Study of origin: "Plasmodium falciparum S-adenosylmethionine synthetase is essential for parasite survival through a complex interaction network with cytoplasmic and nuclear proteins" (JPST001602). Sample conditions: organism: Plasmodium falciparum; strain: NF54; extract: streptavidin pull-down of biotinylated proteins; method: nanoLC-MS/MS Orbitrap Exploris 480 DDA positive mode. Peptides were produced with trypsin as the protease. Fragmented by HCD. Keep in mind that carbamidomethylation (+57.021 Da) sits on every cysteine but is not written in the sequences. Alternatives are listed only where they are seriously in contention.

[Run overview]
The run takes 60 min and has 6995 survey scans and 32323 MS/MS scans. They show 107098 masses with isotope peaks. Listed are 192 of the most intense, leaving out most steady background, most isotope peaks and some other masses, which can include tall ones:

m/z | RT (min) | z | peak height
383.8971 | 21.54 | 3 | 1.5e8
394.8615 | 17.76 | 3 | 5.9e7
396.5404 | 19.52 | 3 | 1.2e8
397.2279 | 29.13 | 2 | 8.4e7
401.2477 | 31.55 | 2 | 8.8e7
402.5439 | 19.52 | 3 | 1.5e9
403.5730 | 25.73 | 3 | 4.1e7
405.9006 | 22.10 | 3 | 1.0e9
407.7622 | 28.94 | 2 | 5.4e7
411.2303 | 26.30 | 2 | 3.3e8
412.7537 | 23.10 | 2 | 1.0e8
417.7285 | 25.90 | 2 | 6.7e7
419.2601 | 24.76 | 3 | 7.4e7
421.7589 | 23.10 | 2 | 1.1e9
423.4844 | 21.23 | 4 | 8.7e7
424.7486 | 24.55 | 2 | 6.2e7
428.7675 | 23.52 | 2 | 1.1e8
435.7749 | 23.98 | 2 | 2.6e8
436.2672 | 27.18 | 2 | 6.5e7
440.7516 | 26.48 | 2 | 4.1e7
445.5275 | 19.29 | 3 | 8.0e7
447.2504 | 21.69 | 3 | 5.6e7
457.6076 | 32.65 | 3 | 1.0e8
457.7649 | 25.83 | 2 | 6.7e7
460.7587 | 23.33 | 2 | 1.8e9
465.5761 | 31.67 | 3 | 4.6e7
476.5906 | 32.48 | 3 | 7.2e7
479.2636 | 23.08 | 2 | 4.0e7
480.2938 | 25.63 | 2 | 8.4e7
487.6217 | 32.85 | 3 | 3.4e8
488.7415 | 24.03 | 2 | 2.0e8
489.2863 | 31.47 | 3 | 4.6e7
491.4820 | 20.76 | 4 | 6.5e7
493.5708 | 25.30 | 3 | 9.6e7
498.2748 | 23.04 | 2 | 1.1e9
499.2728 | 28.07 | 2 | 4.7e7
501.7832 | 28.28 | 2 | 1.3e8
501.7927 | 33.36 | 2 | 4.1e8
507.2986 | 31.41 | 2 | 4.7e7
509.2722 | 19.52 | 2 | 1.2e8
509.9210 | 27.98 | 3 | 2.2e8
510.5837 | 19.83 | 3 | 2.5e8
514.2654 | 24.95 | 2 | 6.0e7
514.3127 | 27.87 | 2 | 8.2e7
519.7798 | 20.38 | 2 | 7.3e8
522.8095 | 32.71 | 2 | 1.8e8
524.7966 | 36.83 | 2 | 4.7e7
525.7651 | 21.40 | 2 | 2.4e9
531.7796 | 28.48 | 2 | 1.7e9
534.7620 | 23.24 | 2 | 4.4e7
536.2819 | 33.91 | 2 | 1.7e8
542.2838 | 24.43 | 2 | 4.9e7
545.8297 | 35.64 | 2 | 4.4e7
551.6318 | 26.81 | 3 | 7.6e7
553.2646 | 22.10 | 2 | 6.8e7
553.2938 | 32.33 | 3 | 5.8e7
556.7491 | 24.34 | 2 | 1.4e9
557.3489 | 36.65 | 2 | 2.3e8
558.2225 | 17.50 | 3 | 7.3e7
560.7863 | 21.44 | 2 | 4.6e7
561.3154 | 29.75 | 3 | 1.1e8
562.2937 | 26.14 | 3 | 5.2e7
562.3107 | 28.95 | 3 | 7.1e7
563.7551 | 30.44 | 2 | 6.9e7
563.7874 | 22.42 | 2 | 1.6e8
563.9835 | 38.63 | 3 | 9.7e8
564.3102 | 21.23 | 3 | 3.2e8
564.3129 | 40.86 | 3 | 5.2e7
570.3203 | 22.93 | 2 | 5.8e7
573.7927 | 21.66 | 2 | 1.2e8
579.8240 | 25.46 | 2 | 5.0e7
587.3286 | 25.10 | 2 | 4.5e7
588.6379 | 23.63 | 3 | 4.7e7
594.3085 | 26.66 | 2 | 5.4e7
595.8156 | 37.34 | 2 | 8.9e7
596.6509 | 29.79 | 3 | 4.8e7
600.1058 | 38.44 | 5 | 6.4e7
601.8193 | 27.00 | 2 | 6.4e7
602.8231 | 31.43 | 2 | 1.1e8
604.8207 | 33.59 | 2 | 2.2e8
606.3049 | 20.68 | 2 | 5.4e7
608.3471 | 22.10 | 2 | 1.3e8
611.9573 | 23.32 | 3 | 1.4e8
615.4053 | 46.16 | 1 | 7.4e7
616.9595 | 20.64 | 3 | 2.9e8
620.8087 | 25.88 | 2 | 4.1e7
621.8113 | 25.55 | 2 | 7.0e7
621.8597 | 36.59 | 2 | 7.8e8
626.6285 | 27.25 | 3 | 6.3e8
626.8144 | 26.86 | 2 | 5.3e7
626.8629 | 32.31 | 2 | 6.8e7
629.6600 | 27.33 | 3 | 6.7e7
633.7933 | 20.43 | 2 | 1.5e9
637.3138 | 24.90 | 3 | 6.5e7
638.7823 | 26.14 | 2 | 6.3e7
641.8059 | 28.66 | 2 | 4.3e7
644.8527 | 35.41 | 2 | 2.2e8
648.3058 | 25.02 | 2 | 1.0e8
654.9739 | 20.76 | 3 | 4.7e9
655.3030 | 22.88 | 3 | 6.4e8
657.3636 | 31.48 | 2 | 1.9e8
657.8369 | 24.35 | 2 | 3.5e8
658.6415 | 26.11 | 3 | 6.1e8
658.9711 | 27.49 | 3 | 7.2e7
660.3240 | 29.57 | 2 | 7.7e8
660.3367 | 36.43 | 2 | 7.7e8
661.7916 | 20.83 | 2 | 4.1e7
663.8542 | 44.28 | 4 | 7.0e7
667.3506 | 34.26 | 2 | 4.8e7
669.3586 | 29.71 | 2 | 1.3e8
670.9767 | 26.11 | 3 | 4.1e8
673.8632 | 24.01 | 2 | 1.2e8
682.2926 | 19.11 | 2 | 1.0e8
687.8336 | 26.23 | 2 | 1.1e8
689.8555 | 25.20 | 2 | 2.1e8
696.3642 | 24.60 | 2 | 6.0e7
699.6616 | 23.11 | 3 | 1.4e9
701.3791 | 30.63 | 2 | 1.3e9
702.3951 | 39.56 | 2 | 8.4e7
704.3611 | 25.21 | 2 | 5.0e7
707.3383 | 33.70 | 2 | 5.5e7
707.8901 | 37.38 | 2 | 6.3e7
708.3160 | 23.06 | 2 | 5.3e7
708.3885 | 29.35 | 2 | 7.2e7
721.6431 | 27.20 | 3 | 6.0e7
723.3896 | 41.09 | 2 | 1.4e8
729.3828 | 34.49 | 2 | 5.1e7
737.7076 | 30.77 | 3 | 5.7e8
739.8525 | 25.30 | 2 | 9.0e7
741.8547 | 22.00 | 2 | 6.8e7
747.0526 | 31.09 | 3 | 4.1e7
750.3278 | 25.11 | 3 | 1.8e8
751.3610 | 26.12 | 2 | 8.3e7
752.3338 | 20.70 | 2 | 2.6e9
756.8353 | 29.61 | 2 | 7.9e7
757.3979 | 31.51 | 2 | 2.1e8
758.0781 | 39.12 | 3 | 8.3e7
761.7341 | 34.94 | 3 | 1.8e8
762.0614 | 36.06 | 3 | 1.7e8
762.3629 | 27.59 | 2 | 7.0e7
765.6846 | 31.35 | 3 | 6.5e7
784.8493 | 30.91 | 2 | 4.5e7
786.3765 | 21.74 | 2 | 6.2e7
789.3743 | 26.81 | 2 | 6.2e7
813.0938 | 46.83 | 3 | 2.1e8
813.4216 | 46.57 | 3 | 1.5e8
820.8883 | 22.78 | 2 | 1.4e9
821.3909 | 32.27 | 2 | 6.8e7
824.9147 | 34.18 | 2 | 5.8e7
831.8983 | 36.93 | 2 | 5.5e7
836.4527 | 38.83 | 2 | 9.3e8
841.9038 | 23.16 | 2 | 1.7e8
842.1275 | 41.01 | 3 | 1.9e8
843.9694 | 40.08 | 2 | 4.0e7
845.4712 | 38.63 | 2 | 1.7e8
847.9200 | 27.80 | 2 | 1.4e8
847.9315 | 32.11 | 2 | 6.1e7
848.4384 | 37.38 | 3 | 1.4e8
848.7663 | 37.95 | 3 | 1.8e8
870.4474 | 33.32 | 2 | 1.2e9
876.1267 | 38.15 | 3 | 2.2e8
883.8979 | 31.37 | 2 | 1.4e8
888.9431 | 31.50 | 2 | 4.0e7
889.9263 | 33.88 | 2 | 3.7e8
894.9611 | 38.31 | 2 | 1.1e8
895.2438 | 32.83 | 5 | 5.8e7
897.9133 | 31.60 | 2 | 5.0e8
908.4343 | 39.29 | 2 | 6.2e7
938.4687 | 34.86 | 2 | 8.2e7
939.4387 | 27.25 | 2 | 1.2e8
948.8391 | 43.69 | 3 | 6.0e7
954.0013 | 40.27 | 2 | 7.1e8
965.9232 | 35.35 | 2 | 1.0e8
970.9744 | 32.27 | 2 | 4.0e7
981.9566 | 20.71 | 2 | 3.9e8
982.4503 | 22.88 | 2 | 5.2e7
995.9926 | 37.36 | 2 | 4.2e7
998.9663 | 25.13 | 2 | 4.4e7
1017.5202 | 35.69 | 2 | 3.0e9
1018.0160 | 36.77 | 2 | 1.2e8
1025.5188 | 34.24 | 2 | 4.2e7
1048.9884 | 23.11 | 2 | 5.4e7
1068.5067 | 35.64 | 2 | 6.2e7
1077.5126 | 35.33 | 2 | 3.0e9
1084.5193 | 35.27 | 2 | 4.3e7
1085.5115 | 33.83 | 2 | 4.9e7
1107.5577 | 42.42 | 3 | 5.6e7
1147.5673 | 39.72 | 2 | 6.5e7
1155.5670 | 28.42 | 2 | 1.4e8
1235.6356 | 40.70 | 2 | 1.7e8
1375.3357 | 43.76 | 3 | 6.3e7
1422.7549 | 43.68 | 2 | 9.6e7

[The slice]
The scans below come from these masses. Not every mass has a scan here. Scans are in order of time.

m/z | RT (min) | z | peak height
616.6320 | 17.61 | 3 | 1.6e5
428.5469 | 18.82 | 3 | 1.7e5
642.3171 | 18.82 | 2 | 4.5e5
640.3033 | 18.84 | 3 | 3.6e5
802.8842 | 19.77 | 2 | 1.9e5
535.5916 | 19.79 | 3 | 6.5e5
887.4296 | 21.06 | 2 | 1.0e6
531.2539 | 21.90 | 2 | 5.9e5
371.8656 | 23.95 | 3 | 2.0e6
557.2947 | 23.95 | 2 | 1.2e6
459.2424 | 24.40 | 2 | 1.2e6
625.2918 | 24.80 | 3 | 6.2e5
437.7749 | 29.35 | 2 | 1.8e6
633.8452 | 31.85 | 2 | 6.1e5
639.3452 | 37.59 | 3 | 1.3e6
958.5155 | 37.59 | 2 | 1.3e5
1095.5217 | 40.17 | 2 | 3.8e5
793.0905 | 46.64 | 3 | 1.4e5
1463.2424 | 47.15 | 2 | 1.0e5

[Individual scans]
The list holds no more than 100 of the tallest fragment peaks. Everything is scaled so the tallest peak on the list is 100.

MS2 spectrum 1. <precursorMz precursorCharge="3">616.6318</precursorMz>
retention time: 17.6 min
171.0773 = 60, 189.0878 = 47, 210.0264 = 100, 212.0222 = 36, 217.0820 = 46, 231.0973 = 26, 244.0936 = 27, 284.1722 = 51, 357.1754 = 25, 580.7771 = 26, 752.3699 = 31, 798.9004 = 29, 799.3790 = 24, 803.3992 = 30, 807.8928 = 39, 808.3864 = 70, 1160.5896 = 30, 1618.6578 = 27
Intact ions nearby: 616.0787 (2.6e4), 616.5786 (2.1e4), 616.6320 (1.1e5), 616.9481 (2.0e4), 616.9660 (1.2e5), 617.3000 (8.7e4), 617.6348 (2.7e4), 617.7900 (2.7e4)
Call: TDQTELNDKNYIEHK
Match confidence: 0.90
Peak annotations: [(189.0878, "a2"), (217.0820, "b2"), (231.0973, "internal-TE"), (244.0936, "internal-DQ"), (284.1722, "y2"), (357.1754, "internal-ELN"), (580.7771, "y9^2+"), (752.3699, "y12^2+"), (803.3992, "y6"), (807.8928, "y13-NH3^2+"), (1160.5896, "y9")]

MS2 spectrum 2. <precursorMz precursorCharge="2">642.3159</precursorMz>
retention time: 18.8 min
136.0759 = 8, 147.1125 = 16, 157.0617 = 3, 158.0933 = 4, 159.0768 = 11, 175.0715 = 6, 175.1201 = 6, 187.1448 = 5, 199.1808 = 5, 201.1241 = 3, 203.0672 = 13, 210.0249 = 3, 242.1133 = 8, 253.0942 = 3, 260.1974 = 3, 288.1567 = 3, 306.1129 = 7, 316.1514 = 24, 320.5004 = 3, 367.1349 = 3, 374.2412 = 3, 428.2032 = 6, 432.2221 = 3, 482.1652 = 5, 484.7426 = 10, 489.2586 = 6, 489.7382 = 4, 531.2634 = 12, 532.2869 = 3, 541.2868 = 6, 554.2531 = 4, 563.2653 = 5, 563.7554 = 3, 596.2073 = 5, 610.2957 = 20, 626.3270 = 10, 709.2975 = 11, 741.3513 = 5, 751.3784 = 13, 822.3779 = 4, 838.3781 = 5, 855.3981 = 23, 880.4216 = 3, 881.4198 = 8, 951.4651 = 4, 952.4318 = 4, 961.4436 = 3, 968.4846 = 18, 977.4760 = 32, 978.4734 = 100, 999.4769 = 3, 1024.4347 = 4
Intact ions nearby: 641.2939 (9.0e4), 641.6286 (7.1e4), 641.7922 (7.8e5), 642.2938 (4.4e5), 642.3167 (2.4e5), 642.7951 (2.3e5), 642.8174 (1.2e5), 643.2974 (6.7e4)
Call: SDIINDHDNIK
Match confidence: 0.99
Peak annotations: [(147.1125, "y1"), (175.0715, "a2"), (203.0672, "b2"), (260.1974, "y2"), (288.1567, "a3"), (316.1514, "b3"), (367.1349, "internal-NDH"), (374.2412, "y3"), (428.2032, "y7^2+"), (482.1652, "internal-NDHD"), (484.7426, "y8^2+"), (532.2869, "y9-H2O^2+"), (541.2868, "y9^2+"), (626.3270, "y5"), (741.3513, "y6"), (838.3781, "y7-NH3"), (855.3981, "y7"), (951.4651, "y8-NH3"), (968.4846, "y8"), (1024.4347, "b9")]
Probably mixed in: SAM[Oxidation]PEGYVQER (2+), giving b2 159.0768, y1 175.1201, b3 306.1129, y3 432.2221, y6 751.3784, y7 880.4216, y8 977.4760

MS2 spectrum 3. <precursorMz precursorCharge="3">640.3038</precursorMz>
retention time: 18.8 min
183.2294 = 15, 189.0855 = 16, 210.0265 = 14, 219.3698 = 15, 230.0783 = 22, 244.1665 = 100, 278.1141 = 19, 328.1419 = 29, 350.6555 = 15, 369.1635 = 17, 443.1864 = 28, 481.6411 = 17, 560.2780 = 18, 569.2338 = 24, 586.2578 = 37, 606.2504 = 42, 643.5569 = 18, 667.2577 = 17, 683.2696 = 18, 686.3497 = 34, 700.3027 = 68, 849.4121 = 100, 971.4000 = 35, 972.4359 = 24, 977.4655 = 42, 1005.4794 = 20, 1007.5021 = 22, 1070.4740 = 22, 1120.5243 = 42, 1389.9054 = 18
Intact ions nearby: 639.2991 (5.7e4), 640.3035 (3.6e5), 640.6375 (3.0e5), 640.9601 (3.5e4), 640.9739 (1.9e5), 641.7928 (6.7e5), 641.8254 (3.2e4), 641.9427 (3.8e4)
Call: KNDNNNVDGVYNDNVPK
Match confidence: 0.90
Peak annotations: [(230.0783, "internal-ND"), (244.1665, "y2"), (278.1141, "internal-YN"), (350.6555, "b6^2+"), (443.1864, "internal-NNVD"), (569.2338, "b5-NH3"), (586.2578, "b5"), (683.2696, "b6-NH3"), (686.3497, "y6"), (700.3027, "b6"), (849.4121, "y7"), (1120.5243, "y10")]

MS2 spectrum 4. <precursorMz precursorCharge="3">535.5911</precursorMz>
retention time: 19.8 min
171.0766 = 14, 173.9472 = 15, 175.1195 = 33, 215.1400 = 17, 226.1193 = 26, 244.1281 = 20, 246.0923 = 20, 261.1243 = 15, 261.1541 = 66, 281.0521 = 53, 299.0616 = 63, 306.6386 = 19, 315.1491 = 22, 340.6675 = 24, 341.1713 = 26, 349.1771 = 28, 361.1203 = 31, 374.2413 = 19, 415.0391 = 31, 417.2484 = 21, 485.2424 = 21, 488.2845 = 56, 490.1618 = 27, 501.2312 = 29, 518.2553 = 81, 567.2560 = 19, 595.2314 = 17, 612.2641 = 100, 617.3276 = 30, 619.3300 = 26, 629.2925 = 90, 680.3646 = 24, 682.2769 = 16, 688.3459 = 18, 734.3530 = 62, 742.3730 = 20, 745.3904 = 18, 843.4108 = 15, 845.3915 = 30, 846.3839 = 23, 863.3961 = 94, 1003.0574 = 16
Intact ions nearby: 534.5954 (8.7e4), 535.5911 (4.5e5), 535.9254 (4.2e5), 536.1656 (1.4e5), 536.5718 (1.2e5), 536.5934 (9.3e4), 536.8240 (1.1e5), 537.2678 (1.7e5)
Call: KEENQIEDMNINK
Match confidence: 0.99
Peak annotations: [(244.1281, "y2-NH3"), (246.0923, "internal-MN"), (261.1541, "y2"), (306.6386, "b5-NH3^2+"), (315.1491, "b5^2+"), (361.1203, "internal-DMN"), (374.2413, "y3"), (488.2845, "y4"), (490.1618, "internal-EDMN"), (501.2312, "b4"), (612.2641, "b5-NH3"), (619.3300, "y5"), (629.2925, "b5"), (734.3530, "y6"), (742.3730, "b6"), (845.3915, "y7-H2O"), (863.3961, "y7")]

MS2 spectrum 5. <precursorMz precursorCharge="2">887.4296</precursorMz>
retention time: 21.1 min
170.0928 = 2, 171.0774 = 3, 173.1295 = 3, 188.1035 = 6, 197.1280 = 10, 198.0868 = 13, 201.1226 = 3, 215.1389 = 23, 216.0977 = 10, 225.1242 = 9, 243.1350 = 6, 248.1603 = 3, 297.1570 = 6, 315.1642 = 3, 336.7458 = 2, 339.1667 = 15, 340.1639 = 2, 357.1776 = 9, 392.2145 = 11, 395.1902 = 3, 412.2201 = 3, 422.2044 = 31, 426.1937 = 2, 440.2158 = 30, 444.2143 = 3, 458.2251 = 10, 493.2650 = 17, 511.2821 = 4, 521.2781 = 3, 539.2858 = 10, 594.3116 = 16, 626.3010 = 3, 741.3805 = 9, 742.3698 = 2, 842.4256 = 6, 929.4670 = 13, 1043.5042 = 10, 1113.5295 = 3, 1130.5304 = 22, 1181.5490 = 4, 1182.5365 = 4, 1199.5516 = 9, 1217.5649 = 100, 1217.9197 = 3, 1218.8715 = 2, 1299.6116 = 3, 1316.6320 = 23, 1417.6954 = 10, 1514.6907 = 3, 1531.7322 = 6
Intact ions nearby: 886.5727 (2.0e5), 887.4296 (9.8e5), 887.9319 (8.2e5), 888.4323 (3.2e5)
Call: EINTVSSNSTFTTGSTK
Match confidence: 0.99
Peak annotations: [(173.1295, "internal-TV-CO"), (188.1035, "internal-NT-CO"), (198.0868, "internal-NT-H2O"), (201.1226, "internal-TV"), (215.1389, "a2"), (216.0977, "internal-NT"), (225.1242, "b2-H2O"), (243.1350, "b2"), (248.1603, "y2"), (339.1667, "b3-H2O"), (357.1776, "b3"), (392.2145, "y4"), (440.2158, "b4-H2O"), (458.2251, "b4"), (493.2650, "y5"), (539.2858, "b5-H2O"), (594.3116, "y6"), (741.3805, "y7"), (842.4256, "y8"), (929.4670, "y9"), (1043.5042, "y10"), (1130.5304, "y11"), (1199.5516, "y12-H2O"), (1217.5649, "y12"), (1299.6116, "y13-NH3"), (1316.6320, "y13"), (1417.6954, "y14"), (1514.6907, "y15-NH3"), (1531.7322, "y15")]

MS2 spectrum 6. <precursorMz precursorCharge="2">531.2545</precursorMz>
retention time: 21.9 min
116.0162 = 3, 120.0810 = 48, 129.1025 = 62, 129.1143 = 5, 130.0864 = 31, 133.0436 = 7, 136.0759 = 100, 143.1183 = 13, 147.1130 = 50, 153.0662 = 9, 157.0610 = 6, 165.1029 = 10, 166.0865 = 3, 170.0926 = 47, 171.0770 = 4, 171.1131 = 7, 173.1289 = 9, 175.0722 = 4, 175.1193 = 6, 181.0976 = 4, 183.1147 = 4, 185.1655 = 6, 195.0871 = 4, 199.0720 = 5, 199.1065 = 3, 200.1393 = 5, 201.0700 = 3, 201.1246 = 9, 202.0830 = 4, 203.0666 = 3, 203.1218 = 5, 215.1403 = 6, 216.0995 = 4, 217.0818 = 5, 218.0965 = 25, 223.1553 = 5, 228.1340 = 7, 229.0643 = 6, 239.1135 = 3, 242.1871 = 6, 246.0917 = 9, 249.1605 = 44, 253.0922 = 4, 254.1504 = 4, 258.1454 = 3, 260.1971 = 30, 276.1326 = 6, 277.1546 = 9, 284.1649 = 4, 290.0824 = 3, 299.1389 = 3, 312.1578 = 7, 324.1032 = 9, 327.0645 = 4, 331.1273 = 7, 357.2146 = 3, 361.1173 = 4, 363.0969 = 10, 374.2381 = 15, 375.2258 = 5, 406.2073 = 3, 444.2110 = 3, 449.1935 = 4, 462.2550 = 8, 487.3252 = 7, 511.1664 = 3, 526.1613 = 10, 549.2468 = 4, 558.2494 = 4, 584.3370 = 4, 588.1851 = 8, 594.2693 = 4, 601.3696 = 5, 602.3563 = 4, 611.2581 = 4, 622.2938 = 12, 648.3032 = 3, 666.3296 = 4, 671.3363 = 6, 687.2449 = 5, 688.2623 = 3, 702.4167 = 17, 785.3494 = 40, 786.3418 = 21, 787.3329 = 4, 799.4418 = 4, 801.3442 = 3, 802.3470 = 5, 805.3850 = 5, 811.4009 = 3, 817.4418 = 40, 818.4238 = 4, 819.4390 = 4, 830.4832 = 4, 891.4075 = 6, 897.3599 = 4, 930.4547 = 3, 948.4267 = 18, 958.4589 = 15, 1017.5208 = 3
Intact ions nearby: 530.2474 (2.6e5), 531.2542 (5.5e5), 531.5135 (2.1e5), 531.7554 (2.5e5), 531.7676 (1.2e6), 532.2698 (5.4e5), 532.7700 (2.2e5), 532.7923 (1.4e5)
Call: LYYCSDIK
Match confidence: 0.99
Peak annotations: [(129.1025, "y1-H2O"), (130.0864, "y1-NH3"), (133.0436, "imm C(cam)"), (136.0759, "imm Y"), (147.1130, "y1"), (242.1871, "y2-H2O"), (249.1605, "a2"), (260.1971, "y2"), (277.1546, "b2"), (357.2146, "y3-H2O"), (363.0969, "internal-CSD"), (375.2258, "y3"), (462.2550, "y4"), (526.1613, "internal-YCSD"), (622.2938, "y5"), (785.3494, "y6"), (948.4267, "y7")]

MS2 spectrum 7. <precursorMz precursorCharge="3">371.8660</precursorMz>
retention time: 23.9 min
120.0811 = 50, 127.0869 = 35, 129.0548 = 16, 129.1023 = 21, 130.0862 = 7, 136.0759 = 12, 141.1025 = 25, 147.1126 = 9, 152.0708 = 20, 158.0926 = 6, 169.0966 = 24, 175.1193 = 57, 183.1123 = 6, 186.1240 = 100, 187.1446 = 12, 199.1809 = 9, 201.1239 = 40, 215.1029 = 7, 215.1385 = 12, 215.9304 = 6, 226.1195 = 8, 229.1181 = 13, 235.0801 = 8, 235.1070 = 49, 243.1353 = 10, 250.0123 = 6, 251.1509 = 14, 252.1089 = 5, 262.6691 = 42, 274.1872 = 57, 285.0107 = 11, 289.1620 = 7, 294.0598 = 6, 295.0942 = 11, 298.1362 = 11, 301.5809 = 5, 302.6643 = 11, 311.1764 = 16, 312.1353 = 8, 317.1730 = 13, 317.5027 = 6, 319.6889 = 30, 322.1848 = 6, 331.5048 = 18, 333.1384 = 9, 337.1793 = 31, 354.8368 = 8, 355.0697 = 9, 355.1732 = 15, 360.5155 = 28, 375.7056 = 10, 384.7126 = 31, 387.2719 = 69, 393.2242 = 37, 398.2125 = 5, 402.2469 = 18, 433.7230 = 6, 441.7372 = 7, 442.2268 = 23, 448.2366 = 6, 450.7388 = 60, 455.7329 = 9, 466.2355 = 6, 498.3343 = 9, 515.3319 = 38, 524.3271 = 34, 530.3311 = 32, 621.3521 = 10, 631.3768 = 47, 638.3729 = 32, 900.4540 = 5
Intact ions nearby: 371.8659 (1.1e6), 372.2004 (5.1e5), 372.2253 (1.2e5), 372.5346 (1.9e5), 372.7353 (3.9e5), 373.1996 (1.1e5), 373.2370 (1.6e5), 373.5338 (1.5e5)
Call: NVDFNHIVR
Match confidence: 0.99
Peak annotations: [(120.0811, "imm F"), (158.0926, "y1-NH3"), (175.1193, "y1"), (186.1240, "a2"), (215.1029, "internal-VD"), (251.1509, "internal-HI"), (252.1089, "internal-NH"), (262.6691, "y4^2+"), (274.1872, "y2"), (311.1764, "y5-NH3^2+"), (319.6889, "y5^2+"), (384.7126, "y6-NH3^2+"), (387.2719, "y3"), (393.2242, "y6^2+"), (441.7372, "y7-H2O^2+"), (442.2268, "y7-NH3^2+"), (450.7388, "y7^2+"), (524.3271, "y4"), (621.3521, "y5-NH3"), (638.3729, "y5")]

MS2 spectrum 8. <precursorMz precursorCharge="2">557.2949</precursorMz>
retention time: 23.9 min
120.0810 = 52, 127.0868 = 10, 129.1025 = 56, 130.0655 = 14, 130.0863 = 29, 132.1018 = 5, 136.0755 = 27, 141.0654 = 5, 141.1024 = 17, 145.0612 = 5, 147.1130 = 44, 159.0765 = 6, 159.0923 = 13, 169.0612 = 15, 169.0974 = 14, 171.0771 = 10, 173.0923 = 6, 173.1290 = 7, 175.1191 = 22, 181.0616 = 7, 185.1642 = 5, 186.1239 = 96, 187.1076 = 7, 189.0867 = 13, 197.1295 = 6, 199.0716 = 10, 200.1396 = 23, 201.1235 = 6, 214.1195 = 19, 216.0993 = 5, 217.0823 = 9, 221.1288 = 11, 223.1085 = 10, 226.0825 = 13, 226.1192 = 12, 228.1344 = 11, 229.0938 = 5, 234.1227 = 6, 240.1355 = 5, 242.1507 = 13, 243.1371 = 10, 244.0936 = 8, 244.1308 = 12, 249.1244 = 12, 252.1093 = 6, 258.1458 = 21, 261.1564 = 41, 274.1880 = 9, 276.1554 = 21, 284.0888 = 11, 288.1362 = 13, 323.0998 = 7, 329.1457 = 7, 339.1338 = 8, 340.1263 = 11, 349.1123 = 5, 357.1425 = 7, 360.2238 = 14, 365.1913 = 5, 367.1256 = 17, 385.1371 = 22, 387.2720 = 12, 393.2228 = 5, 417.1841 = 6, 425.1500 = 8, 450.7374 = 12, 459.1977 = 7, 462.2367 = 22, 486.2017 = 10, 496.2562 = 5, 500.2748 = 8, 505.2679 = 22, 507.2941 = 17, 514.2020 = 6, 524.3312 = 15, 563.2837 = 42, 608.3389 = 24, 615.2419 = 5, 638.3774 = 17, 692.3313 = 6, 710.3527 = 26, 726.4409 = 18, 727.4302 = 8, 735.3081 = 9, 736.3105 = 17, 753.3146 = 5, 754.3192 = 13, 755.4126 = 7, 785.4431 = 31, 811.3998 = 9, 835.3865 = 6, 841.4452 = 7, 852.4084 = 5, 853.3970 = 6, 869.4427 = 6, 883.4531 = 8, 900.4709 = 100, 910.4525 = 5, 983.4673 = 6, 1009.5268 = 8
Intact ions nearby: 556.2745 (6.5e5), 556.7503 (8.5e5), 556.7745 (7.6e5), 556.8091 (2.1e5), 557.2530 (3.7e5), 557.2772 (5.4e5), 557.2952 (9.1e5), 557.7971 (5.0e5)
The same neutral mass as scan 7, at another charge and at about the same time. Recurring here: scan 7's y1, y2, y3, y4, y5, y6^2+ and y7^2+.
Call: NVDFNHIVR
Match confidence: 0.99
Peak annotations: [(120.0810, "imm F"), (175.1191, "y1"), (186.1239, "a2"), (214.1195, "b2"), (274.1880, "y2"), (329.1457, "b3"), (365.1913, "internal-NHI"), (387.2720, "y3"), (393.2228, "y6^2+"), (450.7374, "y7^2+"), (500.2748, "y8^2+"), (514.2020, "internal-DFNH"), (524.3312, "y4"), (638.3774, "y5"), (785.4431, "y6"), (900.4709, "y7")]
Probably mixed in: EGDTFTWEK (2+), giving y1 147.1130, y2 276.1554, y3 462.2367, y4 563.2837, y5 710.3527, y6 811.3998

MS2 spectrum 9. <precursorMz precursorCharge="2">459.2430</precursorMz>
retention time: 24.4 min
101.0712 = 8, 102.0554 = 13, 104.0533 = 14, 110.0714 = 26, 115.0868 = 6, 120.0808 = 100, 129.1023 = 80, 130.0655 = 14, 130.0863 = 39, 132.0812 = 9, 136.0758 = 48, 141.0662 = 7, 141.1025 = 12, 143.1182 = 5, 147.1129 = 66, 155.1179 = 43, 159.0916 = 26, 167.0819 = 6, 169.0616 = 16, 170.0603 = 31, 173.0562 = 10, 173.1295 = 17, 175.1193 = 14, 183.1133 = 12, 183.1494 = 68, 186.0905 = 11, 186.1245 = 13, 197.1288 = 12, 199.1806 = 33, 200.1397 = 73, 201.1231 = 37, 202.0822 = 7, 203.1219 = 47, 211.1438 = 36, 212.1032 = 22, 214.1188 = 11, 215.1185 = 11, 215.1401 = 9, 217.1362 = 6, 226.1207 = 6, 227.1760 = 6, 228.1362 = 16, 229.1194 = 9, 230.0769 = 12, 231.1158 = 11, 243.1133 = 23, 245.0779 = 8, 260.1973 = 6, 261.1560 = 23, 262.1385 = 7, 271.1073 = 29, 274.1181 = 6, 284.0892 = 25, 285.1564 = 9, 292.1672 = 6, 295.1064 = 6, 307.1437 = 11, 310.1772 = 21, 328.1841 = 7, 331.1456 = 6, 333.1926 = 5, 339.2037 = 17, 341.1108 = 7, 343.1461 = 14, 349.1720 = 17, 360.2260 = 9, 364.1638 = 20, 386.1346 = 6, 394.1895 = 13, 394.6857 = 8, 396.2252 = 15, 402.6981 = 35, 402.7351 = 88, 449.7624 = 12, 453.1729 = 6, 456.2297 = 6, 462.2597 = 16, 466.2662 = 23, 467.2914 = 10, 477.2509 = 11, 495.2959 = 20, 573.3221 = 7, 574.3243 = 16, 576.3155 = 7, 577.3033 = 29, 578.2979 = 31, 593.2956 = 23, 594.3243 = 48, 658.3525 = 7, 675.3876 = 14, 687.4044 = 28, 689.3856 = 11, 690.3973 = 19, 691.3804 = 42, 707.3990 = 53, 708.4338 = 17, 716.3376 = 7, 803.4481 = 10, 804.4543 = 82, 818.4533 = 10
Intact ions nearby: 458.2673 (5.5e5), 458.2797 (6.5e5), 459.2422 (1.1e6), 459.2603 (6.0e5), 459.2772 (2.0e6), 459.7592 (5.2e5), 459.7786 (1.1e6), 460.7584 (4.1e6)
Call: LPNMLSDK
Match confidence: 0.99
Peak annotations: [(104.0533, "imm M"), (129.1023, "y1-H2O"), (130.0863, "y1-NH3"), (147.1129, "y1"), (183.1494, "a2"), (211.1438, "b2"), (262.1385, "y2"), (349.1720, "y3"), (394.1895, "y7-NH3^2+"), (402.6981, "y7^2+"), (456.2297, "b4"), (462.2597, "y4"), (593.2956, "y5")]

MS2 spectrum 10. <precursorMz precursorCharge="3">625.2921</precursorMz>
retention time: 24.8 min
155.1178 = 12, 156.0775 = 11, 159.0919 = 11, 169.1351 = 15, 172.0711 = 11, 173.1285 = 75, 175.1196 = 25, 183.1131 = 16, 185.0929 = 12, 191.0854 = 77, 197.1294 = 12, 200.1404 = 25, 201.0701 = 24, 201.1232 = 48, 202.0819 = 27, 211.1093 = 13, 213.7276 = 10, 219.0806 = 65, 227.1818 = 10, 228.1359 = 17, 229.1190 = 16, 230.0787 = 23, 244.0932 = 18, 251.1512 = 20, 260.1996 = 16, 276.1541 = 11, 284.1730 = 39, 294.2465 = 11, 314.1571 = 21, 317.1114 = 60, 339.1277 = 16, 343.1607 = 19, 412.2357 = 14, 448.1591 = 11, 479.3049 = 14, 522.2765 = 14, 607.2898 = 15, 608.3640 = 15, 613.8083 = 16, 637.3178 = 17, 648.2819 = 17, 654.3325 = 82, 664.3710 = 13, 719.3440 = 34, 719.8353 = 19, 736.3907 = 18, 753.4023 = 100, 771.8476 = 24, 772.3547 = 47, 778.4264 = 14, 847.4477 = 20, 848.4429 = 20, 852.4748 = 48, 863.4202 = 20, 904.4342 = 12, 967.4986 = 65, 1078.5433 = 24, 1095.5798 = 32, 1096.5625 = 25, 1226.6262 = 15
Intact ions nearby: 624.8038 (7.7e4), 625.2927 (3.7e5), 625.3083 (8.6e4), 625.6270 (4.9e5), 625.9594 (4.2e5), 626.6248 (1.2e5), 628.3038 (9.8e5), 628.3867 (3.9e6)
Call: MSISNDMQDVVNQQHK
Match confidence: 0.99
Peak annotations: [(173.1285, "internal-SI-CO"), (183.1131, "internal-SI-H2O"), (191.0854, "a2"), (201.0701, "b2-H2O"), (201.1232, "internal-SI"), (202.0819, "internal-SN"), (219.0806, "b2"), (230.0787, "internal-ND"), (244.0932, "internal-QD"), (284.1730, "y2"), (314.1571, "b3-H2O"), (317.1114, "internal-SND"), (343.1607, "internal-QDV"), (412.2357, "y3"), (522.2765, "y4-H2O"), (613.8083, "y10^2+"), (637.3178, "y5-NH3"), (654.3325, "y5"), (719.3440, "y12-H2O^2+"), (719.8353, "y12-NH3^2+"), (753.4023, "y6"), (771.8476, "y13^2+"), (852.4748, "y7"), (967.4986, "y8"), (1078.5433, "y9-NH3")]

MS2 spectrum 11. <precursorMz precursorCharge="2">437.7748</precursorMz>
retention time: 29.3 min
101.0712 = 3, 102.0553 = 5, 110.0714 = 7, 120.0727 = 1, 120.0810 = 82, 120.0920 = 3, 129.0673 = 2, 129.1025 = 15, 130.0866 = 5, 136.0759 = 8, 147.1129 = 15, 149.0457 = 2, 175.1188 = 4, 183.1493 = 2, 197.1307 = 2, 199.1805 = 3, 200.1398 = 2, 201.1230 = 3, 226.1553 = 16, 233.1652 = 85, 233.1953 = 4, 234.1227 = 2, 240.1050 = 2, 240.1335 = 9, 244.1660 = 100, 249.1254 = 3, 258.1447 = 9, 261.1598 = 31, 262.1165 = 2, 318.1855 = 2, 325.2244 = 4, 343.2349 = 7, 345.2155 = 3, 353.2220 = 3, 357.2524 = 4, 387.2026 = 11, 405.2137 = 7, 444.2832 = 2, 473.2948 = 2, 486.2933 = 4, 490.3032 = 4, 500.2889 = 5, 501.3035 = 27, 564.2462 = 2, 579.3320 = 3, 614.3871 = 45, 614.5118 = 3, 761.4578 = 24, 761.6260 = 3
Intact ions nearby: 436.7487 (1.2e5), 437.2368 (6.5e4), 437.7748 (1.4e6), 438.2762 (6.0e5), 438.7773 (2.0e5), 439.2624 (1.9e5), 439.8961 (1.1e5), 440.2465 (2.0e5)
Call: LFIGSLPK
Match confidence: 0.50
Competing matches: IFIGSIPK [0.50]
Peak annotations for the leading candidate: [(120.0810, "imm F"), (129.1025, "y1-H2O"), (130.0866, "y1-NH3"), (147.1129, "y1"), (201.1230, "internal-SL"), (226.1553, "y2-H2O"), (233.1652, "a2"), (240.1335, "internal-IGS-H2O"), (244.1660, "y2"), (258.1447, "internal-IGS"), (261.1598, "b2"), (357.2524, "y3"), (405.2137, "internal-FIGS"), (444.2832, "y4"), (500.2889, "b5-H2O"), (501.3035, "y5"), (614.3871, "y6"), (761.4578, "y7")]

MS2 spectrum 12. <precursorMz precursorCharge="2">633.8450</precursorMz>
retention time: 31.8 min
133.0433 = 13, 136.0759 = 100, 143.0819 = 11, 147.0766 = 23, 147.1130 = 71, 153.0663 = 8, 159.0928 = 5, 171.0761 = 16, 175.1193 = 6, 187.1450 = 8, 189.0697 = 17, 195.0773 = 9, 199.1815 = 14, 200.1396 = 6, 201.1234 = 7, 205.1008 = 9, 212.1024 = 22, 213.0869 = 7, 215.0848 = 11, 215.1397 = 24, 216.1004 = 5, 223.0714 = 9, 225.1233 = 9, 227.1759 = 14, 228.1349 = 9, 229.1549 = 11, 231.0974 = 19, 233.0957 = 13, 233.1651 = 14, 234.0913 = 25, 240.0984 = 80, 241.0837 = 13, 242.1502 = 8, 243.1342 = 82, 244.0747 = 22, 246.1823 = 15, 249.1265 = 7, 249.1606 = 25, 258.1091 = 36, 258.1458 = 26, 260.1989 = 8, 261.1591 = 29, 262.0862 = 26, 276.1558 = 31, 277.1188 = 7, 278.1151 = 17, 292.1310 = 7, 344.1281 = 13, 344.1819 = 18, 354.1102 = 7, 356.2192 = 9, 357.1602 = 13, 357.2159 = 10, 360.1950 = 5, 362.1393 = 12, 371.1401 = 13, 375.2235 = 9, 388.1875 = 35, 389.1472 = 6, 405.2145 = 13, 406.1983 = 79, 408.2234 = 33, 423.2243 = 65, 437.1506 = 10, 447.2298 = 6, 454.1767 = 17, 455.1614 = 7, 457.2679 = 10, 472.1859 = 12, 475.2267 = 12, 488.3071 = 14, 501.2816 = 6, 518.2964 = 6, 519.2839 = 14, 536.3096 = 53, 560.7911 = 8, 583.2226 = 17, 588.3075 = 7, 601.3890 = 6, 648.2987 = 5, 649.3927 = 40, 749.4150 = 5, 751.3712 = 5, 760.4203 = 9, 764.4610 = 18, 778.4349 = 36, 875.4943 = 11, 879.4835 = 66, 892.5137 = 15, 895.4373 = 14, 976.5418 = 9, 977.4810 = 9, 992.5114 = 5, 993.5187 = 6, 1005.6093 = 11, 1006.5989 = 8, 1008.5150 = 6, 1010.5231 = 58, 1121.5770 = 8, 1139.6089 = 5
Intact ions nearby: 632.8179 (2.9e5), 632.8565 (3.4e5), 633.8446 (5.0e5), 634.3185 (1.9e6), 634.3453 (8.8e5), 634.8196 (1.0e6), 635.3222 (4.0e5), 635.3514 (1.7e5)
Call: CTIQYIIEVK
Match confidence: 0.99
Peak annotations: [(133.0433, "a1"), (136.0759, "imm Y"), (147.1130, "y1"), (229.1549, "y2-NH3"), (234.0913, "a2"), (244.0747, "b2-H2O"), (246.1823, "y2"), (262.0862, "b2"), (356.2192, "internal-IIE"), (357.1602, "b3-H2O"), (357.2159, "y3-H2O"), (375.2235, "y3"), (405.2145, "internal-IQY"), (488.3071, "y4"), (518.2964, "internal-IQYI"), (519.2839, "internal-YIIE"), (601.3890, "y5"), (764.4610, "y6"), (875.4943, "y7-NH3"), (892.5137, "y7"), (1005.6093, "y8")]
Probably mixed in: EQMTEILFEK (2+), giving b2 258.1091, y2 276.1558, b3 389.1472, y3 423.2243, y4 536.3096, y5 649.3927, y6 778.4349, y7 879.4835, y8 1010.5231

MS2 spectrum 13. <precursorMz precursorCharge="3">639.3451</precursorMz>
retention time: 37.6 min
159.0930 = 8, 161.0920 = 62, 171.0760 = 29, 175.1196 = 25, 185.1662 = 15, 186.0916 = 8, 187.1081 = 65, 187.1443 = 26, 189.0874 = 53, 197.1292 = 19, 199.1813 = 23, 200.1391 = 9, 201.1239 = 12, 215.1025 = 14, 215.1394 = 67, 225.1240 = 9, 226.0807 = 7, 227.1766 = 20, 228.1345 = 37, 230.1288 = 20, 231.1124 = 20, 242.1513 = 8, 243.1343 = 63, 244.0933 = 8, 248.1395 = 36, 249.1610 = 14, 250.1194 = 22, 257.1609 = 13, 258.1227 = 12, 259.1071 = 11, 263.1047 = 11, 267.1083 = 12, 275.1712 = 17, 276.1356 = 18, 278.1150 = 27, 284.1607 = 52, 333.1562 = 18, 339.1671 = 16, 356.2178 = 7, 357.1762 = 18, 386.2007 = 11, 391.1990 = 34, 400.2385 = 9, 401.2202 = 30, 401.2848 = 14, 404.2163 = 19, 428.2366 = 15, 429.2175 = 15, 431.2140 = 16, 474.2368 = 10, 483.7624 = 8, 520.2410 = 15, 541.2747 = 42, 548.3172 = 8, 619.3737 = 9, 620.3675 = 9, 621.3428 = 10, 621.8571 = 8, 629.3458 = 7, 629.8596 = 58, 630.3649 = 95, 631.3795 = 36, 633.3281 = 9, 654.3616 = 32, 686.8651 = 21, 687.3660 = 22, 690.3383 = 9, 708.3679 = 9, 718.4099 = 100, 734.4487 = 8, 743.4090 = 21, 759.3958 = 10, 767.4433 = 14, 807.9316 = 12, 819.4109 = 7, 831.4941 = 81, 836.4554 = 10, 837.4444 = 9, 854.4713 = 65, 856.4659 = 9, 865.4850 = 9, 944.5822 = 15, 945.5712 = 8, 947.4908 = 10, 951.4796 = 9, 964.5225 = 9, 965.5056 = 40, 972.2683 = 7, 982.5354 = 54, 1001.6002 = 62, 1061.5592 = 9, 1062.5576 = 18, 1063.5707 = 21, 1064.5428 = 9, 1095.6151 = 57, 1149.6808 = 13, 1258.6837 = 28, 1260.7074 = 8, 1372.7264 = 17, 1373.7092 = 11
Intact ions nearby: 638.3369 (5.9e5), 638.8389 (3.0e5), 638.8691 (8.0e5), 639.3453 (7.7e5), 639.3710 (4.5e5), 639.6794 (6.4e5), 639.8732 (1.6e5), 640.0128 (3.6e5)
Call: STLEINYLQSLLHEQK
Match confidence: 0.99
Peak annotations: [(161.0920, "a2"), (171.0760, "b2-H2O"), (189.0874, "b2"), (257.1609, "y2-H2O"), (275.1712, "y2"), (284.1607, "b3-H2O"), (339.1671, "internal-EIN-H2O"), (356.2178, "internal-LEI"), (357.1762, "internal-EIN"), (386.2007, "y3-H2O"), (391.1990, "internal-INY"), (404.2163, "y3"), (431.2140, "b4"), (520.2410, "internal-EINY"), (541.2747, "y4"), (548.3172, "y9^2+"), (654.3616, "y5"), (686.8651, "y11^2+"), (687.3660, "y11^2+ isotope"), (743.4090, "y12^2+"), (767.4433, "y6"), (807.9316, "y13^2+"), (836.4554, "y7-H2O"), (837.4444, "y7-NH3"), (854.4713, "y7"), (964.5225, "y8-H2O"), (965.5056, "y8-NH3"), (982.5354, "y8"), (1062.5576, "b9"), (1095.6151, "y9"), (1258.6837, "y10"), (1372.7264, "y11")]

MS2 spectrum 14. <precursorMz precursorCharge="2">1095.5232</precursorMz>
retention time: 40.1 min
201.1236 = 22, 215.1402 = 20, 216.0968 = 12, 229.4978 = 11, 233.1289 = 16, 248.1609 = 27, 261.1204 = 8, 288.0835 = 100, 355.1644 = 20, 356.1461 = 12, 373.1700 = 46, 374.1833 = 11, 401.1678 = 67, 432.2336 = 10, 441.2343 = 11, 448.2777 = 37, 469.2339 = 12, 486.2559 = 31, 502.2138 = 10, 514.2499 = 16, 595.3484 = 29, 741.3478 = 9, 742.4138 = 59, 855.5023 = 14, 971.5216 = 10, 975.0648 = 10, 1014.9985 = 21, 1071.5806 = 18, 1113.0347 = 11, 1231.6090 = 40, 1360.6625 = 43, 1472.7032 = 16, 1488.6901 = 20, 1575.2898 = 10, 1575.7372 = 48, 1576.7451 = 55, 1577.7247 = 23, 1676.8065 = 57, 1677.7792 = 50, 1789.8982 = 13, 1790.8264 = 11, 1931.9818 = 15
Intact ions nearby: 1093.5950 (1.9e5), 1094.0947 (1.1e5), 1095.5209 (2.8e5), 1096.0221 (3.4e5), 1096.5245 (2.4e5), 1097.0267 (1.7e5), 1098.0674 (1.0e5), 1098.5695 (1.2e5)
Call: GDDILTSQECTDIFFSITK
Match confidence: 0.99
Peak annotations: [(201.1236, "internal-SI"), (215.1402, "internal-LT"), (216.0968, "internal-SQ"), (248.1609, "y2"), (288.0835, "b3"), (373.1700, "a4"), (401.1678, "b4"), (448.2777, "y4"), (486.2559, "a5"), (514.2499, "b5"), (595.3484, "y5"), (742.4138, "y6"), (855.5023, "y7"), (1071.5806, "y9"), (1231.6090, "y10"), (1360.6625, "y11"), (1488.6901, "y12"), (1575.7372, "y13"), (1576.7451, "y13 isotope"), (1676.8065, "y14"), (1789.8982, "y15")]

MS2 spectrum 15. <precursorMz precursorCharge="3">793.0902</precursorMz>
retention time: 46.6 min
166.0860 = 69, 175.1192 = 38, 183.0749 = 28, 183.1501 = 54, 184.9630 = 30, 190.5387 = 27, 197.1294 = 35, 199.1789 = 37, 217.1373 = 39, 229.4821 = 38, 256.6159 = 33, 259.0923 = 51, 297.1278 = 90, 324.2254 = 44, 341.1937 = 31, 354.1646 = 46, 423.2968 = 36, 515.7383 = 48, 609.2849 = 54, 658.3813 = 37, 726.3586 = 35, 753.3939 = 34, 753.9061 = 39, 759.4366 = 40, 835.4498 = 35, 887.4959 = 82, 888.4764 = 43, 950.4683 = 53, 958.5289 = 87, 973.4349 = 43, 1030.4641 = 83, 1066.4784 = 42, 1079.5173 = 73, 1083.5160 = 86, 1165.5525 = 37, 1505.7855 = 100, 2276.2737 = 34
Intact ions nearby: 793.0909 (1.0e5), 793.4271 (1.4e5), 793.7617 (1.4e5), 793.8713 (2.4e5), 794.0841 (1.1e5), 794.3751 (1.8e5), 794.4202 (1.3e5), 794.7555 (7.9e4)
Call: N[Deamidated]GHWILLDEINLAQTEILQR
Match confidence: 0.85
Competing matches: another sequence or form [0.15]
Peak annotations: [(175.1192, "y1"), (609.2849, "b5"), (658.3813, "y5"), (759.4366, "y6"), (835.4498, "b7"), (887.4959, "y7"), (950.4683, "b8"), (958.5289, "y8"), (1079.5173, "b9")]

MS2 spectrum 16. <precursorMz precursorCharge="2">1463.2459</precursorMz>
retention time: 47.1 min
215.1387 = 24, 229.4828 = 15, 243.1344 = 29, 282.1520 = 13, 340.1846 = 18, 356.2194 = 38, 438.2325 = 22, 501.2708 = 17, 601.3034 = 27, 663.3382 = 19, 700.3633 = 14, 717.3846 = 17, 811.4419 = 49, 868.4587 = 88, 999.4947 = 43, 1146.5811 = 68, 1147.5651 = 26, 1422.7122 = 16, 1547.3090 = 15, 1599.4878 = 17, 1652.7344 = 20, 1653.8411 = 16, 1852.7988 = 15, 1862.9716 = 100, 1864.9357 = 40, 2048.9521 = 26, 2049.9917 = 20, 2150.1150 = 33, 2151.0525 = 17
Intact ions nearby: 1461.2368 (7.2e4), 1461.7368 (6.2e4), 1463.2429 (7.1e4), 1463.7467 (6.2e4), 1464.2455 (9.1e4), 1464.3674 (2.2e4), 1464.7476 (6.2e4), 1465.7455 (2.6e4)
Call: ELLYSGLTGEPLETYIFMGPIYYQK
Match confidence: 0.90
Peak annotations: [(215.1387, "a2"), (243.1344, "b2"), (356.2194, "b3"), (438.2325, "y3"), (501.2708, "b4-H2O"), (601.3034, "y4"), (663.3382, "b6"), (717.3846, "internal-PLETYI"), (811.4419, "y6"), (868.4587, "y7"), (999.4947, "y8"), (1146.5811, "y9"), (1422.7122, "y11"), (1862.9716, "y15")]

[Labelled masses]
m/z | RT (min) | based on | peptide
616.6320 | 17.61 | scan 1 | TDQTELNDKNYIEHK
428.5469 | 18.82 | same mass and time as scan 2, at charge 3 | SDIINDHDNIK
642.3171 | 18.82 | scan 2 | SDIINDHDNIK
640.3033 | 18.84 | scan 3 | KNDNNNVDGVYNDNVPK
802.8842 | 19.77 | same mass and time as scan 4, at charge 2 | KEENQIEDMNINK
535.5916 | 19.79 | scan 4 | KEENQIEDMNINK
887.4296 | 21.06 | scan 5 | EINTVSSNSTFTTGSTK
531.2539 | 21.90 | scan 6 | LYYCSDIK
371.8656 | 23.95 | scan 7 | NVDFNHIVR
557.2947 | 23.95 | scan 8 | NVDFNHIVR
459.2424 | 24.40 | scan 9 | LPNMLSDK
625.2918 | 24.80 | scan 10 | MSISNDMQDVVNQQHK
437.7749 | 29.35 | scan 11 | LFIGSLPK (I or L uncertain)
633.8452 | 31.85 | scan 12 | CTIQYIIEVK
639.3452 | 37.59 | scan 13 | STLEINYLQSLLHEQK
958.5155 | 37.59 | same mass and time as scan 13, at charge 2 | STLEINYLQSLLHEQK
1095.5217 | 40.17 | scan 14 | GDDILTSQECTDIFFSITK
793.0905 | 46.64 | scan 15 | N[Deamidated]GHWILLDEINLAQTEILQR
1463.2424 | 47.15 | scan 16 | ELLYSGLTGEPLETYIFMGPIYYQK